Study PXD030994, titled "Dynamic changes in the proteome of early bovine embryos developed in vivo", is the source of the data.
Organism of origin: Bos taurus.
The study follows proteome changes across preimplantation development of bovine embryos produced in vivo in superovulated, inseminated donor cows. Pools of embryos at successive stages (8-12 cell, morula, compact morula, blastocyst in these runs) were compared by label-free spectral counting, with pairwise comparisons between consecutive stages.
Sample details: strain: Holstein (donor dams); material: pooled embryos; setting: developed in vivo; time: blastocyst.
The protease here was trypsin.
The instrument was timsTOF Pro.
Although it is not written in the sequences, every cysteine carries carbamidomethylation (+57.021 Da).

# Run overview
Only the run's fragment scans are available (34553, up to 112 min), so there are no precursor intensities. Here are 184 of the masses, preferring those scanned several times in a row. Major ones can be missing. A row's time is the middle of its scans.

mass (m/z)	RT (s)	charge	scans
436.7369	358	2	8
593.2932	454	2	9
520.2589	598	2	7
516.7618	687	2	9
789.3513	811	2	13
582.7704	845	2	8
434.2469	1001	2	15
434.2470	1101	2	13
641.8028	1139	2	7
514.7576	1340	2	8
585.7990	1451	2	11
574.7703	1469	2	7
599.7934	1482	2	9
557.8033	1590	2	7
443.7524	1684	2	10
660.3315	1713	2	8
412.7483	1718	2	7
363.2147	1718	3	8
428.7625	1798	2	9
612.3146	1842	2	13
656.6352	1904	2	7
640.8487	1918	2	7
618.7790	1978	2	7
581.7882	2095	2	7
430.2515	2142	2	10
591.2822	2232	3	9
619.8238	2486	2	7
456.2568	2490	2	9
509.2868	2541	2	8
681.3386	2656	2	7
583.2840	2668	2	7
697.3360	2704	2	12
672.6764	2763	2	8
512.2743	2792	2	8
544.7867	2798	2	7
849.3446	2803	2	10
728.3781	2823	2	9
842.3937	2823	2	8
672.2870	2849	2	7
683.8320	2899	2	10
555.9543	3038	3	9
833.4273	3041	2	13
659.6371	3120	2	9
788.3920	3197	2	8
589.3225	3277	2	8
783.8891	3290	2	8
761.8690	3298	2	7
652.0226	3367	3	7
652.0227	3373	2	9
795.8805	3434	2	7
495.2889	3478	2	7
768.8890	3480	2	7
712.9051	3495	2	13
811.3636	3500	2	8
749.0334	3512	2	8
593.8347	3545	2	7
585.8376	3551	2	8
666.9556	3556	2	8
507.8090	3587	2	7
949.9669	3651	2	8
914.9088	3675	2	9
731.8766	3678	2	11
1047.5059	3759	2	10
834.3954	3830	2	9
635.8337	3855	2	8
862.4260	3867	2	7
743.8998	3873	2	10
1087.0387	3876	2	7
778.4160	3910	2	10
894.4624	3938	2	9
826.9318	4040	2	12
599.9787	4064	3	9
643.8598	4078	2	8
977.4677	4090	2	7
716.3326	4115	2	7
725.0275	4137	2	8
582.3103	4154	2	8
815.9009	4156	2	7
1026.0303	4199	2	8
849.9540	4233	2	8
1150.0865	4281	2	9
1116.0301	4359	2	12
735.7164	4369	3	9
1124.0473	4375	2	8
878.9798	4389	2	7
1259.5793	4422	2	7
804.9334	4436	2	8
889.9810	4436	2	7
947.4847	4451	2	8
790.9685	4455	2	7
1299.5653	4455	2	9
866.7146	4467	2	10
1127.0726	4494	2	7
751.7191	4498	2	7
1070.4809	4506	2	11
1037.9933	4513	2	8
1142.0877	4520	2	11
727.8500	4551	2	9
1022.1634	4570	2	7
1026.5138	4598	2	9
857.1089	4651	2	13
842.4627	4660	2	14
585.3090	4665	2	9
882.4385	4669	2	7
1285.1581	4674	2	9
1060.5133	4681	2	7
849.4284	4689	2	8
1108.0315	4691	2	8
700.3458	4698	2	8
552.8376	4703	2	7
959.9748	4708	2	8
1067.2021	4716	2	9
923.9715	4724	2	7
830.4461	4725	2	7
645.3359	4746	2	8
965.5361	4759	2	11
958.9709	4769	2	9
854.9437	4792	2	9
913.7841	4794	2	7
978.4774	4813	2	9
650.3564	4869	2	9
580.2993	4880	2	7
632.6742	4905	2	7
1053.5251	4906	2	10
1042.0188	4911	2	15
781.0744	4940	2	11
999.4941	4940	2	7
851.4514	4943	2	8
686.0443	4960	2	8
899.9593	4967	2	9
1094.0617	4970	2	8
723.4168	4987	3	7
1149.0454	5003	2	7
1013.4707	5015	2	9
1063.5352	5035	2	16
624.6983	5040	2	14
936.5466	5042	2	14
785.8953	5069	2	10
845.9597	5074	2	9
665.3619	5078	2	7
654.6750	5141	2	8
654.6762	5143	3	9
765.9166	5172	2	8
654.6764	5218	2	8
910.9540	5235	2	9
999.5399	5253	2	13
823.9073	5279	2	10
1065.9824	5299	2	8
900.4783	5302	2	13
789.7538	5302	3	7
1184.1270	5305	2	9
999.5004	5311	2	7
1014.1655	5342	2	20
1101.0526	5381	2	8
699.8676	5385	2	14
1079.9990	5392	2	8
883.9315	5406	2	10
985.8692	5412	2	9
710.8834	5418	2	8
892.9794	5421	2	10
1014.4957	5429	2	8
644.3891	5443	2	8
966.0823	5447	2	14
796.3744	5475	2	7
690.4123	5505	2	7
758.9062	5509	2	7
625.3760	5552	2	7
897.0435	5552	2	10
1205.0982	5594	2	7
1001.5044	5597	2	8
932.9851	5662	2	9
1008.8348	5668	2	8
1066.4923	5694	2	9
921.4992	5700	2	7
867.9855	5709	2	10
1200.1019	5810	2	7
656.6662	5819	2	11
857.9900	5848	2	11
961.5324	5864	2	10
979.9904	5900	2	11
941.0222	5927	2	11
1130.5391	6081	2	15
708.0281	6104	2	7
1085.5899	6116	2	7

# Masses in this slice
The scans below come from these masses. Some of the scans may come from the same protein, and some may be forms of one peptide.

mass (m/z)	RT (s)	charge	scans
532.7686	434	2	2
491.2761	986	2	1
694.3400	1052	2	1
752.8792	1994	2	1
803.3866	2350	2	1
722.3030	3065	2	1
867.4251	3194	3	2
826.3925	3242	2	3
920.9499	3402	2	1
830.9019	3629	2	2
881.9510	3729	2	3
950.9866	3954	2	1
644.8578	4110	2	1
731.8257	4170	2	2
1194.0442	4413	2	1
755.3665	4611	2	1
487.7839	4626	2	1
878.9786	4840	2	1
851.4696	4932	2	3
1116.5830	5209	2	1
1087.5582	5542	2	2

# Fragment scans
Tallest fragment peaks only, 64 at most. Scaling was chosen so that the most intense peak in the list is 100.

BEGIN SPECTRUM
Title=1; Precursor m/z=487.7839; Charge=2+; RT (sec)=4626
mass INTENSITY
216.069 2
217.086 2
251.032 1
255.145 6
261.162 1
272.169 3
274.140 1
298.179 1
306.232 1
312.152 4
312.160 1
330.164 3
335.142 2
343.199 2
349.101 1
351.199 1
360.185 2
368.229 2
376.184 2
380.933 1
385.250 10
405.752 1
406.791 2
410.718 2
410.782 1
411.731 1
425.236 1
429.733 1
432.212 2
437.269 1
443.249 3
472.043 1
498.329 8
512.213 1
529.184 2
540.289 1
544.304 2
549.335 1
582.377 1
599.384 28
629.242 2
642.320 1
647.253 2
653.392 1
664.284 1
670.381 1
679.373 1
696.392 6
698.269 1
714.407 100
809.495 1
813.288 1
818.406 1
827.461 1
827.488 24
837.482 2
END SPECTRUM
Top candidate: FLDTILPR, probability 99%
Explained peaks: 272.169 -> y2; 385.250 -> y3; 498.329 -> y4; 599.384 -> y5; 714.407 -> y6; 827.488 -> y7; 261.162 -> b2; 376.184 -> b3; 255.145 -> y2-NH3; 368.229 -> y3-NH3; 696.392 -> y6-H2O; 809.495 -> y7-H2O; 312.152 -> internal-LDT-H2O; 330.164 -> internal-LDT; 443.249 -> internal-LDTI

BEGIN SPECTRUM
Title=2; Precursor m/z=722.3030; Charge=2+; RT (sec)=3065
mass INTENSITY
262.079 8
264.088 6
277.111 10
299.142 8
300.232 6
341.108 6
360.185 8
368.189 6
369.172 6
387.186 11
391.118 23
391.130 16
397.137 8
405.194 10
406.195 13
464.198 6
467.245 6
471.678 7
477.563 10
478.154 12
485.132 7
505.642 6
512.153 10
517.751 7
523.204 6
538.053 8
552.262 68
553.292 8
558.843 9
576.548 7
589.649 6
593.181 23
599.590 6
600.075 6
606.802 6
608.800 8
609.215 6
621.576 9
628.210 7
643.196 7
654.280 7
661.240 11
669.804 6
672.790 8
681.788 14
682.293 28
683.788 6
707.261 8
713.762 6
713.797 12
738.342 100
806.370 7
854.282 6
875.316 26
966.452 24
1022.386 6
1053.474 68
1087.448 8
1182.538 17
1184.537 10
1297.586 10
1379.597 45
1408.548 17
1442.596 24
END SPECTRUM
Top candidate: M[+15.9949]NESDIWFEEK, probability 99%
Explained peaks: 405.194 -> y3; 552.262 -> y4; 738.342 -> y5; 966.452 -> y7; 1053.474 -> y8; 1182.538 -> y9; 262.079 -> b2; 391.130 -> b3; 478.154 -> b4; 593.181 -> b5; 387.186 -> y3-H2O; 875.316 -> b7-NH3; 1022.386 -> b8-NH3; 713.797 -> p-NH3++

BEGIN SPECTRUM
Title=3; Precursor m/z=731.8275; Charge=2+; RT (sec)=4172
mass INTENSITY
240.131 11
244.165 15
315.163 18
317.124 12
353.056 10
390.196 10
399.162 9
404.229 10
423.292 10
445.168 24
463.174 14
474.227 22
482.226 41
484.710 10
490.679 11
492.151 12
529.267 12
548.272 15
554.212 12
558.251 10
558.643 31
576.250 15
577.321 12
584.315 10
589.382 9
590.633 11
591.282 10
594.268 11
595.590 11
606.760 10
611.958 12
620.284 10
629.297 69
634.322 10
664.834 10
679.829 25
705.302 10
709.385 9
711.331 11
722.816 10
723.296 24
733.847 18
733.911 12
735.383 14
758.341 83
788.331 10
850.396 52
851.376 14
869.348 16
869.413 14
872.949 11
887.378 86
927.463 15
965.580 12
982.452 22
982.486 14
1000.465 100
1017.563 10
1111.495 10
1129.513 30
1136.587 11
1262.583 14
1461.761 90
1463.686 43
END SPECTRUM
Top candidate: GEFELEEFYSGR, probability 90%
Explained peaks: 482.226 -> y4; 629.297 -> y5; 758.341 -> y6; 887.378 -> y7; 1000.465 -> y8; 1129.513 -> y9; 463.174 -> b4; 705.302 -> b6; 982.452 -> y8-H2O; 1111.495 -> y9-H2O; 445.168 -> b4-H2O; 558.251 -> b5-H2O; 722.816 -> p-H2O++; 390.196 -> internal-FEL

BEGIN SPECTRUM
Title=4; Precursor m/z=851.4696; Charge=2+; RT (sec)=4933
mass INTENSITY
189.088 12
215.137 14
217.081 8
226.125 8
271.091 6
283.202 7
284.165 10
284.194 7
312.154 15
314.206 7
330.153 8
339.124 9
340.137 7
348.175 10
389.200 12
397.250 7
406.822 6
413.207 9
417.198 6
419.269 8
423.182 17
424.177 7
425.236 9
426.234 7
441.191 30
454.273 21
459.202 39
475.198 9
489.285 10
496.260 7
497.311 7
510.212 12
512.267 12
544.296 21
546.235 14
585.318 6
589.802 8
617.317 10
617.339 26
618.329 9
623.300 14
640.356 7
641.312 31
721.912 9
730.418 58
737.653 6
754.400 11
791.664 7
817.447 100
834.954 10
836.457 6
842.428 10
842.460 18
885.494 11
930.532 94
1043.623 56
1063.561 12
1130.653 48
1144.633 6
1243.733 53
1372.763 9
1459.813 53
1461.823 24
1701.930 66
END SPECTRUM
Top candidate: EISELSLLSLYGIHK, probability 99%
Explained peaks: 284.165 -> y2; 397.250 -> y3; 454.273 -> y4; 617.339 -> y5; 730.418 -> y6; 817.447 -> y7; 930.532 -> y8; 1043.623 -> y9; 1130.653 -> y10; 1243.733 -> y11; 1372.763 -> y12; 1459.813 -> y13; 459.202 -> b4; 885.494 -> b8; 721.912 -> y13-NH3++; 312.154 -> b3-H2O; 441.191 -> b4-H2O; 641.312 -> b6-H2O; 754.400 -> b7-H2O; 215.137 -> a2; 842.460 -> p-H2O++; 1701.930 -> p; 217.081 -> internal-SE; 314.206 -> internal-LSL

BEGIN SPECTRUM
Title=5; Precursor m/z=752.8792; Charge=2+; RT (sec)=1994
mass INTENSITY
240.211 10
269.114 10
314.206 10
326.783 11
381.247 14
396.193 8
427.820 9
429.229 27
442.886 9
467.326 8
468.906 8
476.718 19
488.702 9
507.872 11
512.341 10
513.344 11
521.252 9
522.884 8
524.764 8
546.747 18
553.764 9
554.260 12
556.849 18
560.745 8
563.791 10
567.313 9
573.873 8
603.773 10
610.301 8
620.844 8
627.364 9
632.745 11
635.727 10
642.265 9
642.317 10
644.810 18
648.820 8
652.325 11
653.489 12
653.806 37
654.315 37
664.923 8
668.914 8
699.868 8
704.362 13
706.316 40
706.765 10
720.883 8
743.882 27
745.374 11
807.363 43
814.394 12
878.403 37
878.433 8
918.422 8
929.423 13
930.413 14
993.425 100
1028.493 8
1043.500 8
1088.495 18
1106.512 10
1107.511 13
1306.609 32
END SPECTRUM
Top candidate: VVSLLDATSTM[+15.9949]HSK, probability 99%
Explained peaks: 706.316 -> y6; 807.363 -> y7; 878.403 -> y8; 993.425 -> y9; 1106.512 -> y10; 553.764 -> y10++; 610.301 -> y11++; 1306.609 -> y12; 653.806 -> y12++; 512.341 -> b5; 627.364 -> b6; 642.317 -> y6-CH4SO; 929.423 -> y9-CH4SO; 488.702 -> y9-NH3++; 1088.495 -> y10-H2O; 644.810 -> y12-H2O++; 381.247 -> b4-H2O; 720.883 -> p-CH4SO++; 743.882 -> p-H2O++; 314.206 -> internal-SLL; 1107.511 -> y10 13C

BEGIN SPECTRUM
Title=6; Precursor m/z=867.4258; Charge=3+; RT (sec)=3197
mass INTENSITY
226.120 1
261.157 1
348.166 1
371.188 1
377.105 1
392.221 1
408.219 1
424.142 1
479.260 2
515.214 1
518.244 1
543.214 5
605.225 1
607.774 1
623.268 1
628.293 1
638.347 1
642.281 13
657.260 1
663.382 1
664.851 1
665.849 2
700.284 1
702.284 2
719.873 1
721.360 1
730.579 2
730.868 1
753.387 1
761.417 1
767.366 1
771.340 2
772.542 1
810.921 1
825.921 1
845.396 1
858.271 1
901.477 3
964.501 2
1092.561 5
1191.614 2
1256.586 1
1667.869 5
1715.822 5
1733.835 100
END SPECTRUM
Top candidate: unassigned

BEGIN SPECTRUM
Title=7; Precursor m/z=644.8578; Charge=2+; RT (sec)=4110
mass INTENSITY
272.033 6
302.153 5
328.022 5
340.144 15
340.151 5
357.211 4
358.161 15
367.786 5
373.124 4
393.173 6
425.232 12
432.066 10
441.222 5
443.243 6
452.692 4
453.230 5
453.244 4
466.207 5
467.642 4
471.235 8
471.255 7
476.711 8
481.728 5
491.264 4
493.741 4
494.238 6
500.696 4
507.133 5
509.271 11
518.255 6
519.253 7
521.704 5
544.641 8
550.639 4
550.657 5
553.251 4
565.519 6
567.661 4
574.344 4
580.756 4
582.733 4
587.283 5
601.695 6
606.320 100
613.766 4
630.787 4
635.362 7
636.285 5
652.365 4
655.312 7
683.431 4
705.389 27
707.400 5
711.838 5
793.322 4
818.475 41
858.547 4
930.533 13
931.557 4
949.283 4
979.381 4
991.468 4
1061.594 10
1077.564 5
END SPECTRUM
Top candidate: EVEIIVPQFSK, probability 99%
Explained peaks: 509.271 -> y4; 606.320 -> y5; 705.389 -> y6; 818.475 -> y7; 931.557 -> y8; 358.161 -> b3; 491.264 -> y4-H2O; 340.151 -> b3-H2O; 453.230 -> b4-H2O

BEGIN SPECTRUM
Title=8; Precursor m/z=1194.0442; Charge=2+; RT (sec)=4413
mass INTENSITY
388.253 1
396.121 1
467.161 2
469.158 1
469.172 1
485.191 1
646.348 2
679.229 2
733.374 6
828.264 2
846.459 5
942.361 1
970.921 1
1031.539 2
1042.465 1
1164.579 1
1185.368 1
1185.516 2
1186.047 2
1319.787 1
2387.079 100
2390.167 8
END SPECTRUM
Top candidate: TM[+15.9949]M[+15.9949]ACGGSIQTSVNALSSDVLGR, probability 90%
Explained peaks: 646.348 -> y6; 733.374 -> y7; 846.459 -> y8; 1031.539 -> y10; 396.121 -> b3; 467.161 -> b4; 828.264 -> b8; 1185.516 -> p-NH3++; 2387.079 -> p

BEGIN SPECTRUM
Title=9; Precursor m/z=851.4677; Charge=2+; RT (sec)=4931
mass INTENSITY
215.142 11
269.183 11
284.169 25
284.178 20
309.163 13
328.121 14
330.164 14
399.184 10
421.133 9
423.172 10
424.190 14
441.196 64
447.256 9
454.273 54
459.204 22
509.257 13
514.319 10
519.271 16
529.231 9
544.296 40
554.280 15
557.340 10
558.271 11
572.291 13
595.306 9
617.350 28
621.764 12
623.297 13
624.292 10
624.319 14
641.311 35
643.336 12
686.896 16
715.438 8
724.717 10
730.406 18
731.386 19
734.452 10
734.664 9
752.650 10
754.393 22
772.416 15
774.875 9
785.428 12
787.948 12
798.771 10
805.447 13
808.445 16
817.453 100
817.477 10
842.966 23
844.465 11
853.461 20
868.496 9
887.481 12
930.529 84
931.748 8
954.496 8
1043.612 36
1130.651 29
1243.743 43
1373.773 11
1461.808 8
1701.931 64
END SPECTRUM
Same precursor as scan 4 and at about the same time. Recurring here: that scan's y2, y4, y5, y7, y8, y9, y10 and y11.
Top candidate: EISELSLLSLYGIHK, probability 99%
Explained peaks: 284.169 -> y2; 454.273 -> y4; 617.350 -> y5; 817.453 -> y7; 930.529 -> y8; 1043.612 -> y9; 1130.651 -> y10; 1243.743 -> y11; 686.896 -> y12++; 730.406 -> y13++; 330.164 -> b3; 459.204 -> b4; 572.291 -> b5; 772.416 -> b7; 441.196 -> b4-H2O; 554.280 -> b5-H2O; 641.311 -> b6-H2O; 754.393 -> b7-H2O; 954.496 -> b9-H2O; 215.142 -> a2; 544.296 -> a5; 842.966 -> p-NH3++; 1701.931 -> p; 447.256 -> internal-LYGI

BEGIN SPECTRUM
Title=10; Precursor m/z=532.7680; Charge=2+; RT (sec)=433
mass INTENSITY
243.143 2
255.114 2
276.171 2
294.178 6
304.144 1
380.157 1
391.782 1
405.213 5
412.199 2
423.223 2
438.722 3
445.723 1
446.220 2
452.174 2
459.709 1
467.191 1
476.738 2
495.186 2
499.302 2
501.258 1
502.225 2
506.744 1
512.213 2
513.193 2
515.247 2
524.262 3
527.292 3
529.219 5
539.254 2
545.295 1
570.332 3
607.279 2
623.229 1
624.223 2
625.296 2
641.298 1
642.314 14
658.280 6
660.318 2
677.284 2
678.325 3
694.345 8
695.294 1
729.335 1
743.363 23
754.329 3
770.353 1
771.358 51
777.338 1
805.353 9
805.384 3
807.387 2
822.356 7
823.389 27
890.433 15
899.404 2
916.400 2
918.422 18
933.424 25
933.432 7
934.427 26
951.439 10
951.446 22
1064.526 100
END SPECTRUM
Top candidate: IQERDEFK, probability 99%
Explained peaks: 294.178 -> y2; 423.223 -> y3; 694.345 -> y5; 823.389 -> y6; 412.199 -> y6++; 951.446 -> y7; 527.292 -> b4; 642.314 -> b5; 771.358 -> b6; 918.422 -> b7; 459.709 -> b7++; 276.171 -> y2-H2O; 405.213 -> y3-H2O; 805.384 -> y6-H2O; 933.432 -> y7-H2O; 934.427 -> y7-NH3; 625.296 -> b5-NH3; 754.329 -> b6-NH3; 743.363 -> a6; 890.433 -> a7; 524.262 -> p-NH3++; 1064.526 -> p

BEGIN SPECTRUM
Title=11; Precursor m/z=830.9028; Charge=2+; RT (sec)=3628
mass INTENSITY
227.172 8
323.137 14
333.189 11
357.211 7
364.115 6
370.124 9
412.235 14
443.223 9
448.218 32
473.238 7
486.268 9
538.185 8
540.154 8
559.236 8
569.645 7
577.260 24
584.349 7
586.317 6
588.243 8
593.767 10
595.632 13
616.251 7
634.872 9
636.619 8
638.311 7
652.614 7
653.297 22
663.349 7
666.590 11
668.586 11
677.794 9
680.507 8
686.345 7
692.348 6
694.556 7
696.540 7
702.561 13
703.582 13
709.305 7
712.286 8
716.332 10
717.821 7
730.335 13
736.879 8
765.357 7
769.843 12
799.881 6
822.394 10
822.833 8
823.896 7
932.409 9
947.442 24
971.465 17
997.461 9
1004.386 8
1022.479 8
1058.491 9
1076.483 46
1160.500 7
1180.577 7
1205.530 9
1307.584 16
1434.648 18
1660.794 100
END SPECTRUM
Top candidate: LLETQEQEIEDWK, probability 99%
Explained peaks: 333.189 -> y2; 448.218 -> y3; 577.260 -> y4; 947.442 -> y7; 1076.483 -> y8; 653.297 -> y10++; 1434.648 -> y11; 717.821 -> y11++; 227.172 -> b2; 971.465 -> b8; 593.767 -> y9-H2O++; 709.305 -> y11-NH3++; 765.357 -> y12-H2O++; 822.394 -> p-NH3++; 1660.794 -> p

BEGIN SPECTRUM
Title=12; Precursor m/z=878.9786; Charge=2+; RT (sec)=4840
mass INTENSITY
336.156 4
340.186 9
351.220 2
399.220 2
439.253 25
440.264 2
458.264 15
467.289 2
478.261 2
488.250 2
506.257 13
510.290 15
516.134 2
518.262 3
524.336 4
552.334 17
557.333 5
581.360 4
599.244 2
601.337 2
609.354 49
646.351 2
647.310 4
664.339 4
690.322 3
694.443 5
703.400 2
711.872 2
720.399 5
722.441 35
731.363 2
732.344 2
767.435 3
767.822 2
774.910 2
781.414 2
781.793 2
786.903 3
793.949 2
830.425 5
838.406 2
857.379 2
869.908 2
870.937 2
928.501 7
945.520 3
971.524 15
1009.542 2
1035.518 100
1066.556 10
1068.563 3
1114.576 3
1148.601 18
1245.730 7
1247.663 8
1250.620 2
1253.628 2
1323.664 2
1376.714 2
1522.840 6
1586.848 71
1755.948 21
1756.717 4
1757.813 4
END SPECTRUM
Top candidate: GIPIEVIPM[+15.9949]AYVPVSR, probability 99%
Explained peaks: 458.264 -> y4; 557.333 -> y5; 720.399 -> y6; 1035.518 -> y9; 518.262 -> y9++; 1148.601 -> y10; 1247.663 -> y11; 1376.714 -> y12; 1586.848 -> y14; 510.290 -> b5; 609.354 -> b6; 722.441 -> b7; 440.264 -> y4-H2O; 971.524 -> y9-CH4SO; 1522.840 -> y14-CH4SO; 581.360 -> a6; 694.443 -> a7; 340.186 -> internal-PIE; 439.253 -> internal-PIEV; 552.334 -> internal-PIEVI

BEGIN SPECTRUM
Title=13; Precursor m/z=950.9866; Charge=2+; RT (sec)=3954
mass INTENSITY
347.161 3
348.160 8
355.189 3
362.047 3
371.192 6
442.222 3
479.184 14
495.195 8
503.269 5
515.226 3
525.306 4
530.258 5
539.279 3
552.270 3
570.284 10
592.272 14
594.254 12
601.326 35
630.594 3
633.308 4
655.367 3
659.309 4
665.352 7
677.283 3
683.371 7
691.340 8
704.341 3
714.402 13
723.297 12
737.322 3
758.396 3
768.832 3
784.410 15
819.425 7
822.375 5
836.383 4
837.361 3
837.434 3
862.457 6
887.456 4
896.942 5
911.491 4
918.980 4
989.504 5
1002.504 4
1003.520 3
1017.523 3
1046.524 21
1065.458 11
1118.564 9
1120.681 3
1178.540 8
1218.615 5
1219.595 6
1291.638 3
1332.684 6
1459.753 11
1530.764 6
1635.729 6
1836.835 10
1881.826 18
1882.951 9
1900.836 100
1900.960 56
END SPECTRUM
Top candidate: EQLAQLTAGQM[+15.9949]LPESLR, probability 99%
Explained peaks: 601.326 -> y5; 714.402 -> y6; 989.504 -> y8; 1046.524 -> y9; 1218.615 -> y11; 1459.753 -> y13; 1530.764 -> y14; 371.192 -> b3; 442.222 -> b4; 570.284 -> b5; 683.371 -> b6; 784.410 -> b7; 552.270 -> b5-H2O; 665.352 -> b6-H2O; 837.434 -> b8-H2O; 1900.960 -> p
Looks chimeric with: M[+15.9949]VTM[+15.9949]VEIDQMVIDGCK/2 at m/z 950.92, with 495.195 -> b4; 592.272 -> y5; 691.340 -> y6; 723.297 -> b6; 822.375 -> y7; 836.383 -> b7; 1065.458 -> y9; 1178.540 -> y10

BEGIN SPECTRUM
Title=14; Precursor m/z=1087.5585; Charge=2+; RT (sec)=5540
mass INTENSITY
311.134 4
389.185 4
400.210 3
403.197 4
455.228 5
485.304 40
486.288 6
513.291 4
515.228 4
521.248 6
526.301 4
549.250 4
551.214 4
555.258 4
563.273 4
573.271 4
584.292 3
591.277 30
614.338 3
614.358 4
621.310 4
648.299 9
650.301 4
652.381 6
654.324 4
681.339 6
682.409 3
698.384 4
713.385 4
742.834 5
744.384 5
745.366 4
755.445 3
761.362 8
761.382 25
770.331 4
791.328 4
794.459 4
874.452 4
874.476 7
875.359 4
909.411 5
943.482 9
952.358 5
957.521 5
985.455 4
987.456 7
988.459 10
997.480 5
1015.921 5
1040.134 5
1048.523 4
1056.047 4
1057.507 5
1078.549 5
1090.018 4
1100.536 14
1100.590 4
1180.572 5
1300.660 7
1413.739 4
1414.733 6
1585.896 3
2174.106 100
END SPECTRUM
Top candidate: M[+15.9949]ITSAAGIISLLDEEEPQLK, probability 90%
Explained peaks: 485.304 -> y4; 614.358 -> y5; 987.456 -> y8; 1100.536 -> y9; 1300.660 -> y11; 1413.739 -> y12; 957.521 -> y18++; 591.277 -> b6; 648.299 -> b7; 761.382 -> b8; 874.476 -> b9; 573.271 -> b6-H2O; 943.482 -> b10-H2O; 1078.549 -> p-H2O++; 2174.106 -> p; 1414.733 -> y12 13C

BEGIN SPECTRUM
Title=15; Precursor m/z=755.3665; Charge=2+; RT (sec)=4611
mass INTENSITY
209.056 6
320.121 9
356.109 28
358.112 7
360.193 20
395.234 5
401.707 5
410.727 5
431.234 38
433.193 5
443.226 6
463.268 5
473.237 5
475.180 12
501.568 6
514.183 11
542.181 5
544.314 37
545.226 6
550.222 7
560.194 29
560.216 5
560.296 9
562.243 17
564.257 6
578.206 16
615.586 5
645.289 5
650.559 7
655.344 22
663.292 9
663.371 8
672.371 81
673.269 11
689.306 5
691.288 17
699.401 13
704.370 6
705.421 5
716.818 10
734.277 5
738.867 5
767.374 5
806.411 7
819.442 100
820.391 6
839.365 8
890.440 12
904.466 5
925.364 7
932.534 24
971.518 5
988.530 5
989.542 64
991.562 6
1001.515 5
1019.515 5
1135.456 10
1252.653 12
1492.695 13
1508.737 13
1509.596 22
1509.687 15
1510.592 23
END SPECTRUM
Top candidate: EEDFGLFQLAGQR, probability 99%
Explained peaks: 360.193 -> y3; 431.234 -> y4; 544.314 -> y5; 672.371 -> y6; 819.442 -> y7; 932.534 -> y8; 989.542 -> y9; 578.206 -> b5; 691.288 -> b6; 655.344 -> y6-NH3; 401.707 -> y7-NH3++; 560.296 -> y10-NH3++; 356.109 -> b3-H2O; 560.194 -> b5-H2O; 673.269 -> b6-H2O; 663.292 -> a6; 320.121 -> internal-DFG

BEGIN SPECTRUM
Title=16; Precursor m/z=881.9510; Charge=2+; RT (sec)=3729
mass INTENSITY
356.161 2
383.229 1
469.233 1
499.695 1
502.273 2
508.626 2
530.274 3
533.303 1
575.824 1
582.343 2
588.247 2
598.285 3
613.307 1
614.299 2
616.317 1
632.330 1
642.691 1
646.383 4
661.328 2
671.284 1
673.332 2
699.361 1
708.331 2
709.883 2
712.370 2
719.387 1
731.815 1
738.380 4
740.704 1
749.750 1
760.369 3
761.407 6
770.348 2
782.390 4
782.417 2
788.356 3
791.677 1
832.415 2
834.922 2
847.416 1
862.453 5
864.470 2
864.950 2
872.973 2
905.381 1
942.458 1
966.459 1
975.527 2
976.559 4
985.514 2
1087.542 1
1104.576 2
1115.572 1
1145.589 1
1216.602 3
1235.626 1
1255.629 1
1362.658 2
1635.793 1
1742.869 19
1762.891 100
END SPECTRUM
Top candidate: VTSLEEELTDLRTEK, probability 99%
Explained peaks: 533.303 -> y4; 646.383 -> y5; 761.407 -> y6; 862.453 -> y7; 975.527 -> y8; 1104.576 -> y9; 1362.658 -> y11; 738.380 -> y12++; 832.415 -> y14++; 530.274 -> b5; 788.356 -> b7; 1087.542 -> y9-NH3; 1216.602 -> y10-NH3; 383.229 -> b4-H2O; 770.348 -> b7-H2O; 760.369 -> a7; 1762.891 -> p

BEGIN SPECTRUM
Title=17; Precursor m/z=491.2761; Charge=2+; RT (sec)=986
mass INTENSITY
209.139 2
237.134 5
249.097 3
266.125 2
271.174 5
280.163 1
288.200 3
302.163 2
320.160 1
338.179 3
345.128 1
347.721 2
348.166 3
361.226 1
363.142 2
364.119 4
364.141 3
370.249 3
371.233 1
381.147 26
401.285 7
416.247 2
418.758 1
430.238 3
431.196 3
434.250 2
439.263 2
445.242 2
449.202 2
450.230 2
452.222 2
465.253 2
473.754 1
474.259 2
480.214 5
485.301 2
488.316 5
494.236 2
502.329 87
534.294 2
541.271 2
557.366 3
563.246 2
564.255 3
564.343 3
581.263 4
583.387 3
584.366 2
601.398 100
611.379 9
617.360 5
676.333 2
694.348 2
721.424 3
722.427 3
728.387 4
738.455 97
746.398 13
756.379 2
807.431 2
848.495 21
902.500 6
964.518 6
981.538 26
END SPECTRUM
Top candidate: DQHVTIIR, probability 99%
Explained peaks: 288.200 -> y2; 401.285 -> y3; 502.329 -> y4; 601.398 -> y5; 738.455 -> y6; 381.147 -> b3; 480.214 -> b4; 581.263 -> b5; 694.348 -> b6; 807.431 -> b7; 271.174 -> y2-NH3; 485.301 -> y4-NH3; 583.387 -> y5-H2O; 584.366 -> y5-NH3; 721.424 -> y6-NH3; 848.495 -> y7-H2O; 363.142 -> b3-H2O; 364.119 -> b3-NH3; 563.246 -> b5-H2O; 676.333 -> b6-H2O; 452.222 -> a4; 981.538 -> p; 209.139 -> internal-HV-CO; 237.134 -> internal-HV; 338.179 -> internal-HVT

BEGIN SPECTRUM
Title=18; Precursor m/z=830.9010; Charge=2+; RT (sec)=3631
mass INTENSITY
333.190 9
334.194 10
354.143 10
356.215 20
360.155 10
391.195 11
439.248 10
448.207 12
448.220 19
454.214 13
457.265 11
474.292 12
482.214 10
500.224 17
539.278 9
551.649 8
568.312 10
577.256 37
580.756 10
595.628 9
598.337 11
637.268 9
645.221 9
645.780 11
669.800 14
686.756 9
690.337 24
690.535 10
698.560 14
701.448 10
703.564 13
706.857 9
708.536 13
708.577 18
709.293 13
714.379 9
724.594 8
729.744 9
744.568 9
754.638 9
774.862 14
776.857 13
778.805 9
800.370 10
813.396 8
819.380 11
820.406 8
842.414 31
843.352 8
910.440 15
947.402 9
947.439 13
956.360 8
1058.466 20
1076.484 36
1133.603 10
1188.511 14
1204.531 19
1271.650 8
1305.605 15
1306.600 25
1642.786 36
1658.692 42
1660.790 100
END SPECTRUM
Same precursor as scan 11 and at about the same time. Shared peaks include that scan's y2, y3, y4, y7 and y8.
Top candidate: LLETQEQEIEDWK, probability 99%
Explained peaks: 333.190 -> y2; 448.220 -> y3; 577.256 -> y4; 690.337 -> y5; 819.380 -> y6; 947.439 -> y7; 1076.484 -> y8; 1204.531 -> y9; 1305.605 -> y10; 356.215 -> b3; 457.265 -> b4; 842.414 -> b7; 1058.466 -> y8-H2O; 709.293 -> y11-NH3++; 439.248 -> b4-H2O; 1660.790 -> p

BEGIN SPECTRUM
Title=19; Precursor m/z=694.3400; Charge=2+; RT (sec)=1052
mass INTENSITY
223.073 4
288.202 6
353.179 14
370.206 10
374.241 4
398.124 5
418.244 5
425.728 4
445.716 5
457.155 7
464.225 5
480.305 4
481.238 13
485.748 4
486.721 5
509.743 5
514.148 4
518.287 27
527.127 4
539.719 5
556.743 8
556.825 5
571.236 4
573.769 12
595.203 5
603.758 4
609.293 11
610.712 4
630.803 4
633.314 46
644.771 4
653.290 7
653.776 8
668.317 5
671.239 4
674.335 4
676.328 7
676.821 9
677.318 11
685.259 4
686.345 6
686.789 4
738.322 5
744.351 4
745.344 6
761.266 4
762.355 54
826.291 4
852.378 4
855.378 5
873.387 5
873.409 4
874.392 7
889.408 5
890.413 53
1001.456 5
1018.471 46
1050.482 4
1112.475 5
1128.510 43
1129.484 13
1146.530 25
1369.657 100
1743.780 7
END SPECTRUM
Top candidate: QLQQQEDTEIR, probability 99%
Explained peaks: 288.202 -> y2; 518.287 -> y4; 633.314 -> y5; 762.355 -> y6; 890.413 -> y7; 445.716 -> y7++; 1018.471 -> y8; 509.743 -> y8++; 1146.530 -> y9; 573.769 -> y9++; 370.206 -> b3; 744.351 -> y6-H2O; 873.387 -> y7-NH3; 1001.456 -> y8-NH3; 1128.510 -> y9-H2O; 353.179 -> b3-NH3; 481.238 -> b4-NH3; 609.293 -> b5-NH3; 852.378 -> b7-H2O

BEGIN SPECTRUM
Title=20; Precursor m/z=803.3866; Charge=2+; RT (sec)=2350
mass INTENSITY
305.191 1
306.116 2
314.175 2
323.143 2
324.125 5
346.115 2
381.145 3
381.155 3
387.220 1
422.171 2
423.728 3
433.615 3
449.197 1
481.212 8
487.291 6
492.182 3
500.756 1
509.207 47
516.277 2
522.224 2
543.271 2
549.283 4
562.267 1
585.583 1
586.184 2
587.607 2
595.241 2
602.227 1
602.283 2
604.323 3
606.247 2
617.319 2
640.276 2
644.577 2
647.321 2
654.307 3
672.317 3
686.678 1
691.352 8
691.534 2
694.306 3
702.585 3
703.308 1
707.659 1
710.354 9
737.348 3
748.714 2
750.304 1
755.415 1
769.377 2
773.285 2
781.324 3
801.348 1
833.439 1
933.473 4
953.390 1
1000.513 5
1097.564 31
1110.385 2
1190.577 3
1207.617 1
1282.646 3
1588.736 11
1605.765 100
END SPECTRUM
Top candidate: DAHGQPPGPFDAQIR, probability 99%
Explained peaks: 487.291 -> y4; 423.728 -> y7++; 1000.513 -> y9; 500.756 -> y9++; 1097.564 -> y10; 549.283 -> y10++; 1282.646 -> y12; 710.354 -> y13++; 324.125 -> b3; 381.155 -> b4; 509.207 -> b5; 606.247 -> b6; 703.308 -> b7; 1207.617 -> y11-H2O; 604.323 -> y11-H2O++; 737.348 -> y14-NH3++; 306.116 -> b3-H2O; 492.182 -> b5-NH3; 481.212 -> a5; 1605.765 -> p; 323.143 -> internal-HGQ
Looks chimeric with: LAETQEEISAEVSAK/2 at m/z 802.90, with 543.271 -> b5; 672.317 -> b6; 691.352 -> y7; 1190.577 -> y11

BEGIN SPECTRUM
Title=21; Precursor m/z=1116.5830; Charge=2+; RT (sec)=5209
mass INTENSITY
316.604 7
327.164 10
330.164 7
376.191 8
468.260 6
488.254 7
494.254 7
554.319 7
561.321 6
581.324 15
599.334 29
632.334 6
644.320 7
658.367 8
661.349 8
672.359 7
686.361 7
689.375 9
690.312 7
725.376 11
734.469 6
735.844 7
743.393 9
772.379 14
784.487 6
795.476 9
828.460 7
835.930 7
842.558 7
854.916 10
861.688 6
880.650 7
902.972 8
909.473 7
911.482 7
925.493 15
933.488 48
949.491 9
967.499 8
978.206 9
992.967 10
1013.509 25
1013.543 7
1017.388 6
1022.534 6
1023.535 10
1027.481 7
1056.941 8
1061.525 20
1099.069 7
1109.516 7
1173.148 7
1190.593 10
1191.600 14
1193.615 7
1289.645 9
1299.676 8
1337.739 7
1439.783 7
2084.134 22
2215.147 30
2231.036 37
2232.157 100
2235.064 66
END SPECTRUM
Top candidate: SVIEGLSGSLVQEPFQLATEK, probability 90%
Explained peaks: 561.321 -> y5; 689.375 -> y6; 933.488 -> y8; 1190.593 -> y10; 1289.645 -> y11; 1023.535 -> y19++; 599.334 -> b6; 686.361 -> b7; 743.393 -> b8; 1299.676 -> b13; 672.359 -> y6-NH3; 581.324 -> b6-H2O; 725.376 -> b8-H2O; 925.493 -> b10-H2O; 658.367 -> a7; 2232.157 -> p; 1191.600 -> y10 13C

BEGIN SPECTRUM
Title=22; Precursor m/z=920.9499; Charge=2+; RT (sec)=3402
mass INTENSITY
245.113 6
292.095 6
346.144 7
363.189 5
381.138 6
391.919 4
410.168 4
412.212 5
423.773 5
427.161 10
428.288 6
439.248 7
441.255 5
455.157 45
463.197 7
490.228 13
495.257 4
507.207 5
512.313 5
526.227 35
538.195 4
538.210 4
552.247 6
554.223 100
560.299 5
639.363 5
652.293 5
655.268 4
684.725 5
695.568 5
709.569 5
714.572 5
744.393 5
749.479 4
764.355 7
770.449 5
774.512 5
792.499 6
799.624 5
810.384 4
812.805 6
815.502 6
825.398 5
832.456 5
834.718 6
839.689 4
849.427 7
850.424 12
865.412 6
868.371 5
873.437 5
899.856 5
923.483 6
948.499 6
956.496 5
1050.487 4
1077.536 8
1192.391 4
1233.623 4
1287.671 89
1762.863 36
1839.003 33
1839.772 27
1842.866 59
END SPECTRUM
Top candidate: SGM[+15.9949]YVPIEVTVSTQEGK, probability 90%
Explained peaks: 849.427 -> y8; 948.499 -> y9; 1077.536 -> y10; 1287.671 -> y12; 292.095 -> b3; 455.157 -> b4; 554.223 -> b5; 764.355 -> b7; 490.228 -> b5-CH4SO; 427.161 -> a4; 526.227 -> a5; 639.363 -> internal-PIEVTV

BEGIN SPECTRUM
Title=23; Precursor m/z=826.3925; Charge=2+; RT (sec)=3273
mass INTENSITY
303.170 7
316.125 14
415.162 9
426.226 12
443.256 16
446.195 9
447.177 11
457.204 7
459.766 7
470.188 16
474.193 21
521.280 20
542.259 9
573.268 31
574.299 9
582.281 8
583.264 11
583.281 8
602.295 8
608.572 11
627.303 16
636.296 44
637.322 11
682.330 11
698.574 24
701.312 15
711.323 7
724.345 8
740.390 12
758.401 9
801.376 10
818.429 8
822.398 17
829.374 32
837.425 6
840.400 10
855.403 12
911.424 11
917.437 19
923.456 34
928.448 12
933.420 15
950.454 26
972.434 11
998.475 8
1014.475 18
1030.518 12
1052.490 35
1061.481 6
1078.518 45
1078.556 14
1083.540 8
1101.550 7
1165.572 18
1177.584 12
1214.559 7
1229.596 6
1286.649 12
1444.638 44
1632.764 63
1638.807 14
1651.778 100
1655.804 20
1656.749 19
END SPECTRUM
Top candidate: QTEAGLESTVDAFQR, probability 90%
Explained peaks: 303.170 -> y2; 521.280 -> y4; 636.296 -> y5; 923.456 -> y8; 1052.490 -> y9; 1165.572 -> y10; 583.281 -> y10++; 917.437 -> b9; 818.429 -> y7-H2O; 574.299 -> y10-H2O++; 470.188 -> b5-NH3; 582.281 -> b6-H2O; 583.264 -> b6-NH3; 711.323 -> b7-H2O; 998.475 -> b10-H2O; 1651.778 -> p
Looks chimeric with: ASEWVQQVSGLM[+15.9949]DGK/2 at m/z 825.89, with 474.193 -> b4; 822.398 -> y8; 829.374 -> b7; 928.448 -> b8; 950.454 -> y9; 1078.518 -> y10; 1177.584 -> y11

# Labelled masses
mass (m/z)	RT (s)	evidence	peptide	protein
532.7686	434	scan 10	IQERDEFK	LRPAP1
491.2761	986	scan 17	DQHVTIIR	TLL2
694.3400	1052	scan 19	QLQQQEDTEIR	DPPA3
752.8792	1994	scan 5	VVSLLDATSTM[+15.9949]HSK	RHPN2
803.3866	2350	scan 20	DAHGQPPGPFDAQIR	UTF1
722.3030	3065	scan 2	M[+15.9949]NESDIWFEEK	SNX1
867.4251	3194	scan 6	unassigned	-
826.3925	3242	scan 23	QTEAGLESTVDAFQR	RHPN2
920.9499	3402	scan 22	SGM[+15.9949]YVPIEVTVSTQEGK	GGCT
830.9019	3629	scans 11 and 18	LLETQEQEIEDWK	KIF15
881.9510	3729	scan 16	VTSLEEELTDLRTEK	FKBP15
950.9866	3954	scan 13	EQLAQLTAGQM[+15.9949]LPESLR	KIF15
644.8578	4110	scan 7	EVEIIVPQFSK	RHPN2
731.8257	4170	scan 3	GEFELEEFYSGR	FKBP15
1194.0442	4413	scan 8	TM[+15.9949]M[+15.9949]ACGGSIQTSVNALSSDVLGR	CCT7
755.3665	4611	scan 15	EEDFGLFQLAGQR	GLMN
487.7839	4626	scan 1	FLDTILPR	TLL2
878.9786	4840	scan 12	GIPIEVIPM[+15.9949]AYVPVSR	RPIA
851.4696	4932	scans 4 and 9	EISELSLLSLYGIHK	ACP3
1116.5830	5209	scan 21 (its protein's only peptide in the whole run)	SVIEGLSGSLVQEPFQLATEK	TPX2 (rests on one peptide)
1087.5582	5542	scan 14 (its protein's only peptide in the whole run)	M[+15.9949]ITSAAGIISLLDEEEPQLK	ATP-dependent 20 S proteasome activator (Q9TRB0) (rests on one peptide)

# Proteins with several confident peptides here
- Scans 1 and 17: 2 peptides of Metalloendopeptidase (TLL2, F1MF35). These scans cover residues 265-272 and 316-323 of its 1020 residues.
- Scans 3 and 16: 2 peptides of peptidylprolyl isomerase (FKBP15, A0AAA9TG77). These scans cover residues 722-736 and 899-910 of its 1193 residues.
- Scans 5, 7 and 23: 3 peptides of Rhophilin-2 (RHPN2, A4FUC9). These scans cover residues 237-251, 479-489 and 590-603 of its 686 residues.
- Scans 11, 13 and 18: 2 peptides of Kinesin-like protein KIF15 (KIF15, A0AAA9T2V7). These scans cover residues 423-439 and 1197-1209 of its 1430 residues.